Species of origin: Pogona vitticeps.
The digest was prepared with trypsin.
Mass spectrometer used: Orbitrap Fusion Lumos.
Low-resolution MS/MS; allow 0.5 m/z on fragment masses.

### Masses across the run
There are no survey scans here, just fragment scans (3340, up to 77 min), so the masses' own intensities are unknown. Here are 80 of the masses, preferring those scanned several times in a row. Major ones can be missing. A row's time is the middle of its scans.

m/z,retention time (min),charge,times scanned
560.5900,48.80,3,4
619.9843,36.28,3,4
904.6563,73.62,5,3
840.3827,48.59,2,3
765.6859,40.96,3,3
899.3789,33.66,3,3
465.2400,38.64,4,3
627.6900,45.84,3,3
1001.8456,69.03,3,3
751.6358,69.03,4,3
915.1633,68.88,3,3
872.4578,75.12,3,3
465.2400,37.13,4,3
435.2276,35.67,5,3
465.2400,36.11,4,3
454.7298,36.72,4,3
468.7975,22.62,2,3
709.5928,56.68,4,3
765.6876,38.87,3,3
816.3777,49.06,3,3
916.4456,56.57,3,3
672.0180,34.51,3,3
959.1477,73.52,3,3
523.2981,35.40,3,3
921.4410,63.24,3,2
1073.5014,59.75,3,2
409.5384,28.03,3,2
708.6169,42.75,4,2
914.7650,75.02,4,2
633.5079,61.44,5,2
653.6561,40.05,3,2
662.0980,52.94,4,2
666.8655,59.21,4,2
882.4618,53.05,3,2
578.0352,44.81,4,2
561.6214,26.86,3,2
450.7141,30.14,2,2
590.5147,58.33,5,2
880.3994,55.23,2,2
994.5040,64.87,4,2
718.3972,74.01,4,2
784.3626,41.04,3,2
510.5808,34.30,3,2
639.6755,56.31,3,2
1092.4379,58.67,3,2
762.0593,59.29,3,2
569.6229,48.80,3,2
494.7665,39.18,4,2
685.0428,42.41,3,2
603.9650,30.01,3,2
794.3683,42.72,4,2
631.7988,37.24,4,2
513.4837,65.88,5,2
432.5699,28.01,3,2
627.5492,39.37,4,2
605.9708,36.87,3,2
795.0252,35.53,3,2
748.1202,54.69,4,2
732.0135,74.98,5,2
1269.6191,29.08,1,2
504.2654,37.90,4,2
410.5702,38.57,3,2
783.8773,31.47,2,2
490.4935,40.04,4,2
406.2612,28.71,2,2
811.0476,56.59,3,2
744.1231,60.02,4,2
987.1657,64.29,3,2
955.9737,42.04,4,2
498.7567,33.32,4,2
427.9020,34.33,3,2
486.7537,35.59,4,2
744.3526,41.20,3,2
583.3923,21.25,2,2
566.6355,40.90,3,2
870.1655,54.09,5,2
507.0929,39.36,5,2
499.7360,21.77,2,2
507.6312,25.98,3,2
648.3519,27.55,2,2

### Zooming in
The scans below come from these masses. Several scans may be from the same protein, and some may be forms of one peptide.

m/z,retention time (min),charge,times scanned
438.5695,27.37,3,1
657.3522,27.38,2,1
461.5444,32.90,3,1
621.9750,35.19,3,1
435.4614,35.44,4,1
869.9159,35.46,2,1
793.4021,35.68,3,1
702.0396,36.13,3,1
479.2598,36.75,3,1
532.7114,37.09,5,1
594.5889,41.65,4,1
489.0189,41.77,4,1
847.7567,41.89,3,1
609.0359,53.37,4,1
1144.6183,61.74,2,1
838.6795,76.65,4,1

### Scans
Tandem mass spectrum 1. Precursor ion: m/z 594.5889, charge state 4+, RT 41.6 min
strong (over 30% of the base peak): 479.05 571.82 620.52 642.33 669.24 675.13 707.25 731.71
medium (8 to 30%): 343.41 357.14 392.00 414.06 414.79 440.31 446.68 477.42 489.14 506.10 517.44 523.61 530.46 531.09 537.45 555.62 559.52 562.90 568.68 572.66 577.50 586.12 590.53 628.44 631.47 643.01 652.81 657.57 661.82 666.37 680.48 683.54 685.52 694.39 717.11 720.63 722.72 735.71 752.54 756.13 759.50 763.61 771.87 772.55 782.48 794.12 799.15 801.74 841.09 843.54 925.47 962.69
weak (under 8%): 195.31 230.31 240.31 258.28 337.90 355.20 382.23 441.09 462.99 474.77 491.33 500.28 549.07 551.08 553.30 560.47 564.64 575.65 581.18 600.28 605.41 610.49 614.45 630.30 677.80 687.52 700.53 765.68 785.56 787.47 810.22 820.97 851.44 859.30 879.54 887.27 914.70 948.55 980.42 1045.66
Annotated peaks: 683.54 is y6; 851.44 is y8; 948.55 is y9; 1045.66 is y10; 571.82 is y11^2+; 620.52 is y12^2+; 669.24 is y13^2+; 479.05 is y14^3+; 801.74 is y16^2+; 962.69 is y19^2+; 642.33 is y19^3+; 707.25 is y21^3+; 258.28 is b2; 355.20 is b3; 568.68 is b11^2+; 925.47 is b9-NH3
Assignment: QEPPPPKPAPPPPPPPAAARPLR, 99%

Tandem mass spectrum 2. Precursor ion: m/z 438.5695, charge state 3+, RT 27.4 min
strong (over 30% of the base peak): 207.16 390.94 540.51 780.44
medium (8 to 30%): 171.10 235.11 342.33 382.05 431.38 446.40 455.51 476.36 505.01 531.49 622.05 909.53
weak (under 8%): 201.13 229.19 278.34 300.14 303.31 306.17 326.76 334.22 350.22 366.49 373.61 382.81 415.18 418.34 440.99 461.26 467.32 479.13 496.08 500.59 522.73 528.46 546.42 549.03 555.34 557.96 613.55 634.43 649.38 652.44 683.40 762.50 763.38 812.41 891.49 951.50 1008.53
Annotated peaks: 303.31 is y2; 431.38 is y3; 546.42 is y4; 683.40 is y5; 342.33 is y5^2+; 780.44 is y6; 390.94 is y6^2+; 909.53 is y7; 455.51 is y7^2+; 1008.53 is y8; 505.01 is y8^2+; 540.51 is y9^2+; 622.05 is y10^2+; 235.11 is b2; 306.17 is b3; 382.05 is y6-H2O^2+; 891.49 is y7-H2O; 446.40 is y7-H2O^2+; 531.49 is y9-H2O^2+; 207.16 is a2
Assignment: AYAVEPHDKRK, 99%

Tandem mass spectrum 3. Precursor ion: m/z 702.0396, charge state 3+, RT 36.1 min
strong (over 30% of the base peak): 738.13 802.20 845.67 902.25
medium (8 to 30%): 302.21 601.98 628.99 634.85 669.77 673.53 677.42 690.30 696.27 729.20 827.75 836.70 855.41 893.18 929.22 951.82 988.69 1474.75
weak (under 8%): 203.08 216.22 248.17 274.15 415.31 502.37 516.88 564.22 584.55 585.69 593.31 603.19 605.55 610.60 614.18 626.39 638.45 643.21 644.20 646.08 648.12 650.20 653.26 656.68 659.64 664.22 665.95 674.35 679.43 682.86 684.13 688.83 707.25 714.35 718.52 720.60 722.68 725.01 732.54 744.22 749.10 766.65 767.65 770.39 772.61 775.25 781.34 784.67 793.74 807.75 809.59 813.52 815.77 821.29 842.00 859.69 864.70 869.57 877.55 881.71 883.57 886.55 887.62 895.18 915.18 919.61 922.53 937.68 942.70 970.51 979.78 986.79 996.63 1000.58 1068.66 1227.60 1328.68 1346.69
Annotated peaks: 248.17 is y2; 877.55 is y7; 646.08 is y10^2+; 1474.75 is y12; 738.13 is y12^2+; 802.20 is y13^2+; 845.67 is y14^2+; 902.25 is y15^2+; 601.98 is y15^3+; 951.82 is y16^2+; 634.85 is y16^3+; 203.08 is b2; 302.21 is b3; 415.31 is b4; 502.37 is b5; 1227.60 is b11; 929.22 is b16^2+; 836.70 is y14-H2O^2+; 893.18 is y15-H2O^2+; 855.41 is b15-H2O^2+; 274.15 is a3; 729.20 is y12-H2O^2+ or y12-NH3^2+; 696.27 is p-H2O^3+
Assignment: SDVLSKPSQERPFKQETK, 99%

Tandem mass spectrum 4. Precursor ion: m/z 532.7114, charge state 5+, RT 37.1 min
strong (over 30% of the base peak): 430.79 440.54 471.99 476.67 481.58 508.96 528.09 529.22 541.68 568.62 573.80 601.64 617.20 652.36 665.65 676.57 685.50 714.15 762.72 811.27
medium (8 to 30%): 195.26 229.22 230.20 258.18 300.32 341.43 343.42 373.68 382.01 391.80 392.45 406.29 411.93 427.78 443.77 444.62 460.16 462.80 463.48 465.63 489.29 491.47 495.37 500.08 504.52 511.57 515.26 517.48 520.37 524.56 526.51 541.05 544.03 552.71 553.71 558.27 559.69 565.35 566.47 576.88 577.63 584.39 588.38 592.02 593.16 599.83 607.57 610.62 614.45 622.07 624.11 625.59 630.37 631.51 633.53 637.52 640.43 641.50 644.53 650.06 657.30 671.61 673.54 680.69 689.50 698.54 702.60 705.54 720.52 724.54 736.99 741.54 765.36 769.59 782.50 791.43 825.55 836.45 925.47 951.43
Against scan 1, this peptide measures about 284.19 Da heavier. Shared peaks include scan 1's b2. Moved by the same mass, divided by the ion's charge: scan 1's y11^2+ to 714.15 (y13^2+ here), y12^2+ to 762.72 (y14^2+ here).
Annotated peaks: 825.55 is y6; 665.65 is y12^2+; 714.15 is y13^2+; 476.67 is y13^3+; 762.72 is y14^2+; 508.96 is y14^3+; 258.18 is b2; 471.99 is b9^2+; 568.62 is y10^2+ or b11^2+; 617.20 is b12^2+ or y11^2+; 811.27 is y15^2+ or b16^2+; 529.22 is p-H2O^5+
Assignment: QEPPPPKPAPPPPPPPAAARPLRRK, 99%

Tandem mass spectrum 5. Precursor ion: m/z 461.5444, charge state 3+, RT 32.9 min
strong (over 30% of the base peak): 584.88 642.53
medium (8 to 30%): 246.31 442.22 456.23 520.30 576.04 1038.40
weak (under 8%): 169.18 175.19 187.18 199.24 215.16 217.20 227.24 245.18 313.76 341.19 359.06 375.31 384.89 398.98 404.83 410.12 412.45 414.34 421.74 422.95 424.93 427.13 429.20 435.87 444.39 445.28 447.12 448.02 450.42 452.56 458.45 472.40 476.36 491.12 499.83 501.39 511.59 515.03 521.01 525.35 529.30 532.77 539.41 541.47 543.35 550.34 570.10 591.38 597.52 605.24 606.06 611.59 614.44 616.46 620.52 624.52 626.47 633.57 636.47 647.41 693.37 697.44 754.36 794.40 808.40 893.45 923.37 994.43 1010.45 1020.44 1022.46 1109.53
Annotated peaks: 175.19 is y1; 246.31 is y2; 476.36 is y4; 591.38 is y5; 754.36 is y6; 520.30 is y8^2+; 584.88 is y9^2+; 642.53 is y10^2+; 215.16 is b2; 576.04 is y9-H2O^2+; 187.18 is a2
Assignment: VDEERYDTEAR, 99%

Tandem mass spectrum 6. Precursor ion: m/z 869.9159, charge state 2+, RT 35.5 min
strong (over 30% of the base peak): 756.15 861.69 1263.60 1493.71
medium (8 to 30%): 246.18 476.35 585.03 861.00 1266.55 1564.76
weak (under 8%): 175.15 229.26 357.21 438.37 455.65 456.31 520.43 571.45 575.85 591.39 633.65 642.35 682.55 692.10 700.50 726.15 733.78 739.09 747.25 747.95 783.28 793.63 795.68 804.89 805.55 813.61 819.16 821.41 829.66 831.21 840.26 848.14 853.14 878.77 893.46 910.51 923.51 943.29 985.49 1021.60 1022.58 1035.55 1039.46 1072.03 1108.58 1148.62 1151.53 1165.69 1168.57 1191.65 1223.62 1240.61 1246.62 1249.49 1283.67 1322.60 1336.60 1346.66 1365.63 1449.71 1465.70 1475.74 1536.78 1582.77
Relative to scan 5, the neutral mass is about 356.21 Da heavier. Recurring here: scan 5's y1, y2, y4, y8^2+, y9^2+ and y10^2+. Moved by the same mass: scan 5's b2 to 571.45 (b5 here).
Annotated peaks: 175.15 is y1; 246.18 is y2; 476.35 is y4; 910.51 is y7; 1039.46 is y8; 520.43 is y8^2+; 1168.57 is y9; 585.03 is y9^2+; 642.35 is y10^2+; 692.10 is y11^2+; 756.15 is y12^2+; 456.31 is b4; 571.45 is b5; 700.50 is b6; 985.49 is b8; 1148.62 is b9; 1263.60 is b10; 1493.71 is b12; 1564.76 is b13; 1021.60 is y8-H2O; 1151.53 is y9-NH3; 1266.55 is y10-NH3; 1365.63 is y11-NH3; 1475.74 is b12-H2O; 1465.70 is a12; 1536.78 is a13; 861.00 is p-H2O^2+
Assignment: IDKVDEERYDTEAR, 99%

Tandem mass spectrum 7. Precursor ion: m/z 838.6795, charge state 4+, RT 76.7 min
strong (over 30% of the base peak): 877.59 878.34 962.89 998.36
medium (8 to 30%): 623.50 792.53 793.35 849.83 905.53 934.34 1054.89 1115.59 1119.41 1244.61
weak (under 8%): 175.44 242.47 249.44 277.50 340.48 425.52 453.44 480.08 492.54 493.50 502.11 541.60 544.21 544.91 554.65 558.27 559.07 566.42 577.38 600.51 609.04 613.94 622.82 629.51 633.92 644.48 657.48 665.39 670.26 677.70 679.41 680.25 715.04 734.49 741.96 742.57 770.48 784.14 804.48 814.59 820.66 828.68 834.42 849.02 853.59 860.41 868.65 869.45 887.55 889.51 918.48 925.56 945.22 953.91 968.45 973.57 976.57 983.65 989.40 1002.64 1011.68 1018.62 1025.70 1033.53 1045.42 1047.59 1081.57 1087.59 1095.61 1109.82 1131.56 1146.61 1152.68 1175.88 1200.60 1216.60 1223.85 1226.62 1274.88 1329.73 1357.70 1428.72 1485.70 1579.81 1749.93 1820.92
Annotated peaks: 741.96 is y11^2+; 792.53 is y12^2+; 849.02 is y13^2+; 877.59 is y14^2+; 934.34 is y15^2+; 962.89 is y16^2+; 998.36 is y17^2+; 1054.89 is y18^2+; 1119.41 is y19^2+; 1175.88 is y20^2+; 804.48 is b6; 905.53 is b7; 453.44 is b7^2+; 1115.59 is b9; 1244.61 is b10; 622.82 is b10^2+; 1357.70 is b11; 679.41 is b11^2+; 1428.72 is b12; 715.04 is b12^2+; 1485.70 is b13; 868.65 is y14-H2O^2+; 887.55 is b7-H2O; 1047.59 is b19-H2O^2+; 1216.60 is a10
Assignment: YLTEHC(cam)TPLELAGLGLTELQELC(cam)RELHR, 99%

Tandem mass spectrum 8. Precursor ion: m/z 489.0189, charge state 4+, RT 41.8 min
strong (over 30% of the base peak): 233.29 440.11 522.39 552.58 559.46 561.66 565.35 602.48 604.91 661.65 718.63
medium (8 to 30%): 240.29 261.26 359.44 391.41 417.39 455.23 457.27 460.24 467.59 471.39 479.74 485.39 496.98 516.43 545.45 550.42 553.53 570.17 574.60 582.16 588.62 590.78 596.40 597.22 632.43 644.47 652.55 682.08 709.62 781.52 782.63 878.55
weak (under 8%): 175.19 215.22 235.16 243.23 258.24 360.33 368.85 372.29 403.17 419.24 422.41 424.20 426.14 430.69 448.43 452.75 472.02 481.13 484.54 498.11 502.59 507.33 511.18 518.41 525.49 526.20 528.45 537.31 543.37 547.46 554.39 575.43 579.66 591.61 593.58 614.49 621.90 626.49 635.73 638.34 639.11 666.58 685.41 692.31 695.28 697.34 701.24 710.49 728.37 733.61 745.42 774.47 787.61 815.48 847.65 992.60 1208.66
Annotated peaks: 175.19 is y1; 417.39 is y3; 545.45 is y4; 644.47 is y5; 781.52 is y6; 391.41 is y6^2+; 878.55 is y7; 440.11 is y7^2+; 992.60 is y8; 496.98 is y8^2+; 561.66 is y9^2+; 1208.66 is y10; 604.91 is y10^2+; 661.65 is y11^2+; 718.63 is y12^2+; 782.63 is y13^2+; 522.39 is y13^3+; 565.35 is y14^3+; 261.26 is b2; 518.41 is b4; 632.43 is b5; 745.42 is b6; 626.49 is y5-H2O; 552.58 is y9-H2O^2+; 652.55 is y11-H2O^2+; 709.62 is y12-H2O^2+; 243.23 is b2-H2O; 372.29 is b3-H2O; 614.49 is b5-H2O; 815.48 is b7-NH3; 233.29 is a2
Assignment: FLEKNLSENPHVKLER, 99%

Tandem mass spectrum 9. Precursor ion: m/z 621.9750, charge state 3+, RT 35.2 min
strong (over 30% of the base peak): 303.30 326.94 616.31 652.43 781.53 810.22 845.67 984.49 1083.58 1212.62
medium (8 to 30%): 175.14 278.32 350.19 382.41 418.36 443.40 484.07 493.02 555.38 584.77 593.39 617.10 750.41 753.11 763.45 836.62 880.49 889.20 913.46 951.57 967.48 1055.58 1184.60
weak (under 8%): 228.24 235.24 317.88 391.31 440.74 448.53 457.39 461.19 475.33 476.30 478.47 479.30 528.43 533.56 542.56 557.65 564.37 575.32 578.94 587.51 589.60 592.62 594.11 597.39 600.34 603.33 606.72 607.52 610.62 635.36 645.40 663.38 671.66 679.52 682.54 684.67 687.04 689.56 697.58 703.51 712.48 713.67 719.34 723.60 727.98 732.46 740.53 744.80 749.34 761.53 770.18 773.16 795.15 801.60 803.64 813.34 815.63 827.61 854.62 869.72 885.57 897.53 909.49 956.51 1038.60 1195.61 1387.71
Annotated peaks: 303.30 is y2; 418.36 is y3; 555.38 is y4; 278.32 is y4^2+; 652.43 is y5; 326.94 is y5^2+; 880.49 is y7; 951.57 is y8; 476.30 is y8^2+; 593.39 is y10^2+; 753.11 is y12^2+; 810.22 is y13^2+; 889.20 is y15^2+; 750.41 is b7; 913.46 is b8; 457.39 is b8^2+; 984.49 is b9; 493.02 is b9^2+; 1083.58 is b10; 1212.62 is b11; 635.36 is y5-NH3; 763.45 is y6-H2O; 228.24 is b3-H2O; 732.46 is b7-H2O; 967.48 is b9-NH3; 1195.61 is b11-NH3; 1055.58 is a10; 1184.60 is a11; 175.14 is y1 or b2; 781.53 is y6 or b14^2+; 836.62 is b15-H2O^2+ or y14-H2O^2+; 845.67 is y14^2+ or b15^2+; 616.31 is p-H2O^3+
Assignment: SSANYRAYAVEPHDKR, 99%

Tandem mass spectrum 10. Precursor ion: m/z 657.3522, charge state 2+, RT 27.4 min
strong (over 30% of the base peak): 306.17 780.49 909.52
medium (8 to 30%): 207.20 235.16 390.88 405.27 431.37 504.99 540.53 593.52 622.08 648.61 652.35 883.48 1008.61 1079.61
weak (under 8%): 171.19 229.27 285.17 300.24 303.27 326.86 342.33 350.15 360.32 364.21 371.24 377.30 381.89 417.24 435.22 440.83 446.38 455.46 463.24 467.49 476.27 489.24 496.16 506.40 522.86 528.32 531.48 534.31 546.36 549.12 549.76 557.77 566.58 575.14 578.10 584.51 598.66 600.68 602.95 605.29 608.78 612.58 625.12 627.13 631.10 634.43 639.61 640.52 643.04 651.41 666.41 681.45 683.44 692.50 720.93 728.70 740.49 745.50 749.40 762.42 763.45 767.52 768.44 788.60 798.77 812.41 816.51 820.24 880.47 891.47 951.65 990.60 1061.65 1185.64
The same neutral mass as scan 2, in a different charge state and at about the same time. The peaks in common include scan 2's y6, y6^2+, y7, y7^2+, y8, y8^2+, y9^2+ and y10^2+.
Annotated peaks: 303.27 is y2; 431.37 is y3; 546.36 is y4; 683.44 is y5; 342.33 is y5^2+; 780.49 is y6; 390.88 is y6^2+; 909.52 is y7; 455.46 is y7^2+; 1008.61 is y8; 504.99 is y8^2+; 1079.61 is y9; 540.53 is y9^2+; 622.08 is y10^2+; 235.16 is b2; 306.17 is b3; 405.27 is b4; 534.31 is b5; 883.48 is b8; 762.42 is y6-H2O; 891.47 is y7-H2O; 1061.65 is y9-H2O; 207.20 is a2; 377.30 is a4; 648.61 is p-H2O^2+
Assignment: AYAVEPHDKRK, 99%

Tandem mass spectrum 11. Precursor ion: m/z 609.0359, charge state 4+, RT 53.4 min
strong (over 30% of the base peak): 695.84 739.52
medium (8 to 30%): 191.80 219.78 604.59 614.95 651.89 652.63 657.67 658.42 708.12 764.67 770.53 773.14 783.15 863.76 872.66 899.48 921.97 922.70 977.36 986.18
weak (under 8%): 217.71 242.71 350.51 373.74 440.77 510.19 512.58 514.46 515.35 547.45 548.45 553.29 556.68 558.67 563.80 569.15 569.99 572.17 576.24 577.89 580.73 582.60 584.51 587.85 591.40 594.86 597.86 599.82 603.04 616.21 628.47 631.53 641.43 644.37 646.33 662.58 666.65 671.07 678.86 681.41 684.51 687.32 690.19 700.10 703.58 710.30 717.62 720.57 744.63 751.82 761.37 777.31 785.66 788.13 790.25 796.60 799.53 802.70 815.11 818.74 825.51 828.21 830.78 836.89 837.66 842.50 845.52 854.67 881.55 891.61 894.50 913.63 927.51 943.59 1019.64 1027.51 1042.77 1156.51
Annotated peaks: 770.53 is y6; 899.48 is y7; 1027.51 is y8; 1156.51 is y9; 773.14 is y12^2+; 872.66 is y14^2+; 921.97 is y15^2+; 614.95 is y15^3+; 986.18 is y16^2+; 657.67 is y16^3+; 783.15 is y19^3+; 591.40 is b5; 761.37 is b7; 977.36 is y16-H2O^2+ or y16-NH3^2+; 604.59 is p-H2O^4+
Assignment: SMMLQVAKQEMEKEEEEHAR, 99%

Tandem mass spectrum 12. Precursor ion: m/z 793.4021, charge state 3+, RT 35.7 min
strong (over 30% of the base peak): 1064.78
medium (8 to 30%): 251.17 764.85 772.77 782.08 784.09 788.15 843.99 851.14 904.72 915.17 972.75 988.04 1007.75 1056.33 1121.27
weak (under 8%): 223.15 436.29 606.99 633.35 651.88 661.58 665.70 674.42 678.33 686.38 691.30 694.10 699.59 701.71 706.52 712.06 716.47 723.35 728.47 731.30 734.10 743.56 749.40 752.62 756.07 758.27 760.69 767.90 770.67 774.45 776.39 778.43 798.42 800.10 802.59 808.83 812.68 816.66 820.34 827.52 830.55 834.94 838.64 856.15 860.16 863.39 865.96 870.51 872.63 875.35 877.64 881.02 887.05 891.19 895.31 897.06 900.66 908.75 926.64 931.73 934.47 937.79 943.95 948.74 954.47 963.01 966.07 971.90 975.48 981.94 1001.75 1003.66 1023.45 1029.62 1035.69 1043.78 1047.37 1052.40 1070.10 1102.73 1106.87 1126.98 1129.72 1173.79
Annotated peaks: 851.14 is y18^2+; 915.17 is y19^2+; 1007.75 is y21^2+; 1064.78 is y22^2+; 1121.27 is y23^2+; 251.17 is b2; 436.29 is b4; 678.33 is b6
Assignment: HLNANQPASDRAVAGNGVGSTSVR, 99%

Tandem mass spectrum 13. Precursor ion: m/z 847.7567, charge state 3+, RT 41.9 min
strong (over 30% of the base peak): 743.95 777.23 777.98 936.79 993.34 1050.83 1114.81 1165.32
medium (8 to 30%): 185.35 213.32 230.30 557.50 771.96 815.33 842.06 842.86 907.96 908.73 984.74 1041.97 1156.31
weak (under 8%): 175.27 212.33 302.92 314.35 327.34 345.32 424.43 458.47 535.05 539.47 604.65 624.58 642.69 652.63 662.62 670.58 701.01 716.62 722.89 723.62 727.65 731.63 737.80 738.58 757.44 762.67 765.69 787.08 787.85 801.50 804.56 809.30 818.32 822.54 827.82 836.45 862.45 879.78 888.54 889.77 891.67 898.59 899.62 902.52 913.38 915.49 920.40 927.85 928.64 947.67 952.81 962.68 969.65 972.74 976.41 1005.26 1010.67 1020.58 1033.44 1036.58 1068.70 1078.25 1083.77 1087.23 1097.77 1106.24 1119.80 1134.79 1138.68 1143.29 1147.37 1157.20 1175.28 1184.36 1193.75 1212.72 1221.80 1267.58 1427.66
Annotated peaks: no ion series assigned
Assignment: unidentified

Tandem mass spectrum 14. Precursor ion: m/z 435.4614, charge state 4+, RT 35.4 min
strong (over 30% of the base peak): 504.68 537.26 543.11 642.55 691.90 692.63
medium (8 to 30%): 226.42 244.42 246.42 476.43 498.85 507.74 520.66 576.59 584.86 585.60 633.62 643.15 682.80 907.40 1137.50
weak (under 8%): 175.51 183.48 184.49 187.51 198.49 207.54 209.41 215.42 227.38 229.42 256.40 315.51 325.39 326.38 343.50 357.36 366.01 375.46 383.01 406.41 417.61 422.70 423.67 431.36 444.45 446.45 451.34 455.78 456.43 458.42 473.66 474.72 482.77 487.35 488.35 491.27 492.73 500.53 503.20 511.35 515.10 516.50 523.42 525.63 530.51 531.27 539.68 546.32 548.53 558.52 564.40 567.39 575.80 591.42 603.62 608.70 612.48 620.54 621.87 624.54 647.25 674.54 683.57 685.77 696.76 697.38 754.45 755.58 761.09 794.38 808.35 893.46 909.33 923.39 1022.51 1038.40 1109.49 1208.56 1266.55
Same neutral mass as scan 6, in a different charge state and at about the same time. Recurring here: scan 6's y4, y8^2+, y9^2+, y10^2+ and y11^2+.
Annotated peaks: 476.43 is y4; 591.42 is y5; 754.45 is y6; 520.66 is y8^2+; 584.86 is y9^2+; 642.55 is y10^2+; 691.90 is y11^2+; 504.68 is y12^3+; 576.59 is y9-NH3^2+; 498.85 is b12^3+ or y12-NH3^3+; 633.62 is y10-H2O^2+ or y10-NH3^2+; 682.80 is b11^2+ or y11-H2O^2+; 755.58 is y6 M+1
Assignment: IDKVDEERYDTEAR, 99%

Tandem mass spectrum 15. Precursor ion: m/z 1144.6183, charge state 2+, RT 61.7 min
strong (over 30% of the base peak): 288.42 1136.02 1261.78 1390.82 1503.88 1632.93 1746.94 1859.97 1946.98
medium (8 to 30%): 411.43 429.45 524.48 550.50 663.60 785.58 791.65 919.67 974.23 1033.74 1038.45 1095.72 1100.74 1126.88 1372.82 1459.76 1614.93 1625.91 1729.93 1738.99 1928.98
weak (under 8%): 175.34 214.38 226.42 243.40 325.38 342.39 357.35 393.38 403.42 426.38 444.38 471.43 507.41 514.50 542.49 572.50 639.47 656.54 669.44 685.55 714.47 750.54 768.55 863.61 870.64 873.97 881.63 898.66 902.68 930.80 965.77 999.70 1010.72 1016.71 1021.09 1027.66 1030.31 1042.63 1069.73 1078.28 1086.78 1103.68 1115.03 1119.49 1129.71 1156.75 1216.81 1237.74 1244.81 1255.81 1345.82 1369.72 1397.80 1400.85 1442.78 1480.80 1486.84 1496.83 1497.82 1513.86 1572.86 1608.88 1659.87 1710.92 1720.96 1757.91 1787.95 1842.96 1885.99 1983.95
Annotated peaks: 175.34 is y1; 288.42 is y2; 403.42 is y3; 550.50 is y4; 663.60 is y5; 791.65 is y6; 919.67 is y7; 1033.74 is y8; 1261.78 is y10; 1390.82 is y11; 1503.88 is y12; 1632.93 is y13; 1746.94 is y14; 1859.97 is y15; 930.80 is y15^2+; 1946.98 is y16; 974.23 is y16^2+; 1038.45 is y17^2+; 214.38 is b2; 342.39 is b3; 429.45 is b4; 542.49 is b5; 656.54 is b6; 785.58 is b7; 898.66 is b8; 1027.66 is b9; 1255.81 is b11; 1369.72 is b12; 1497.82 is b13; 1625.91 is b14; 1738.99 is b15; 1885.99 is b16; 902.68 is y7-NH3; 1016.71 is y8-NH3; 1129.71 is y9-NH3; 1244.81 is y10-NH3; 1372.82 is y11-H2O; 1486.84 is y12-NH3; 1614.93 is y13-H2O; 1729.93 is y14-NH3; 1928.98 is y16-H2O; 325.38 is b3-NH3; 411.43 is b4-H2O; 524.48 is b5-H2O; 639.47 is b6-NH3; 768.55 is b7-NH3; 881.63 is b8-NH3; 1010.72 is b9-NH3; 1237.74 is b11-H2O; 1480.80 is b13-NH3; 1608.88 is b14-NH3; 1720.96 is b15-H2O; 870.64 is a8; 999.70 is a9; 1136.02 is p-H2O^2+
Assignment: VNKSINEIEDLNQKIFDLR, 99%

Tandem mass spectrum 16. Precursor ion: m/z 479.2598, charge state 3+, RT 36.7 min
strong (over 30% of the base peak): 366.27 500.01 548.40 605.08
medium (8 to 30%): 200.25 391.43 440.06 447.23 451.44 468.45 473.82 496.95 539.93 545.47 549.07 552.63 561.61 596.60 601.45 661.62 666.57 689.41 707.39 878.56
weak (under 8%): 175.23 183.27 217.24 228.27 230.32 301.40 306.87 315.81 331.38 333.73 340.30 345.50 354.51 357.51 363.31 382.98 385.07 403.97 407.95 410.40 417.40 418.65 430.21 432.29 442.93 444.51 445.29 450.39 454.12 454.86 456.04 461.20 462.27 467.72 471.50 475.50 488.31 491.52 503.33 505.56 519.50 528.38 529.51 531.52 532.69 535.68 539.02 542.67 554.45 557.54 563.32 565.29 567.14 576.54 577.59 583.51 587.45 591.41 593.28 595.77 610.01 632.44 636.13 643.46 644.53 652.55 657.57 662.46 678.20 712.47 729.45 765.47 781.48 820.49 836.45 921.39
Compared with scan 8, this peptide measures about 517.29 Da lighter. Shared peaks include scan 8's y6, y6^2+, y7, y7^2+, y8^2+, y9^2+, y10^2+ and y11^2+. Shifted by that mass: that scan's b6 to 228.27 (b2 here).
Annotated peaks: 175.23 is y1; 417.40 is y3; 545.47 is y4; 644.53 is y5; 781.48 is y6; 391.43 is y6^2+; 878.56 is y7; 440.06 is y7^2+; 496.95 is y8^2+; 561.61 is y9^2+; 605.08 is y10^2+; 661.62 is y11^2+; 228.27 is b2; 552.63 is y9-H2O^2+; 200.25 is a2
Assignment: NLSENPHVKLER, 99%

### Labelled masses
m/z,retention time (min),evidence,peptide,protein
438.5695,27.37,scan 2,AYAVEPHDKRK,TNNI3
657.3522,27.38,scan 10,AYAVEPHDKRK,TNNI3
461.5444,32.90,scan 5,VDEERYDTEAR,TNNI3
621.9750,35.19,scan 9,SSANYRAYAVEPHDKR,TNNI3
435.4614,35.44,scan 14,IDKVDEERYDTEAR,TNNI3
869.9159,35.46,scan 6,IDKVDEERYDTEAR,TNNI3
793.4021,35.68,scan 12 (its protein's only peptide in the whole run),HLNANQPASDRAVAGNGVGSTSVR,RNF146 (rests on one peptide)
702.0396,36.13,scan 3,SDVLSKPSQERPFKQETK,OCIAD1
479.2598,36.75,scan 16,NLSENPHVKLER,Thiol S-methyltransferase TMT1A-like (A0A6J0STR3)
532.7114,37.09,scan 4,QEPPPPKPAPPPPPPPAAARPLRRK,TNNI3
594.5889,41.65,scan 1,QEPPPPKPAPPPPPPPAAARPLR,TNNI3
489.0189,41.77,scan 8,FLEKNLSENPHVKLER,Thiol S-methyltransferase TMT1A-like (A0A6J0STR3)
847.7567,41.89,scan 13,unassigned,-
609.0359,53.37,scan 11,SMMLQVAKQEMEKEEEEHAR,TNNI3
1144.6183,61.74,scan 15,VNKSINEIEDLNQKIFDLR,TNNI3
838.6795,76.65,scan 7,YLTEHC(cam)TPLELAGLGLTELQELC(cam)RELHR,TNNI3

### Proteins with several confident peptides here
- Scans 1, 2, 4, 5, 6, 7, 9, 10, 11, 14 and 15: 9 peptides of Troponin I, cardiac muscle (TNNI3, A0ABM5EI20). These scans cover residues 31-72, 85-104, 109-136 and 138-170 of its 250 residues.
- Scans 8 and 16: 2 peptides of Thiol S-methyltransferase TMT1A-like (LOC110074168, A0A6J0STR3). These scans cover residues 108-123 of its 246 residues.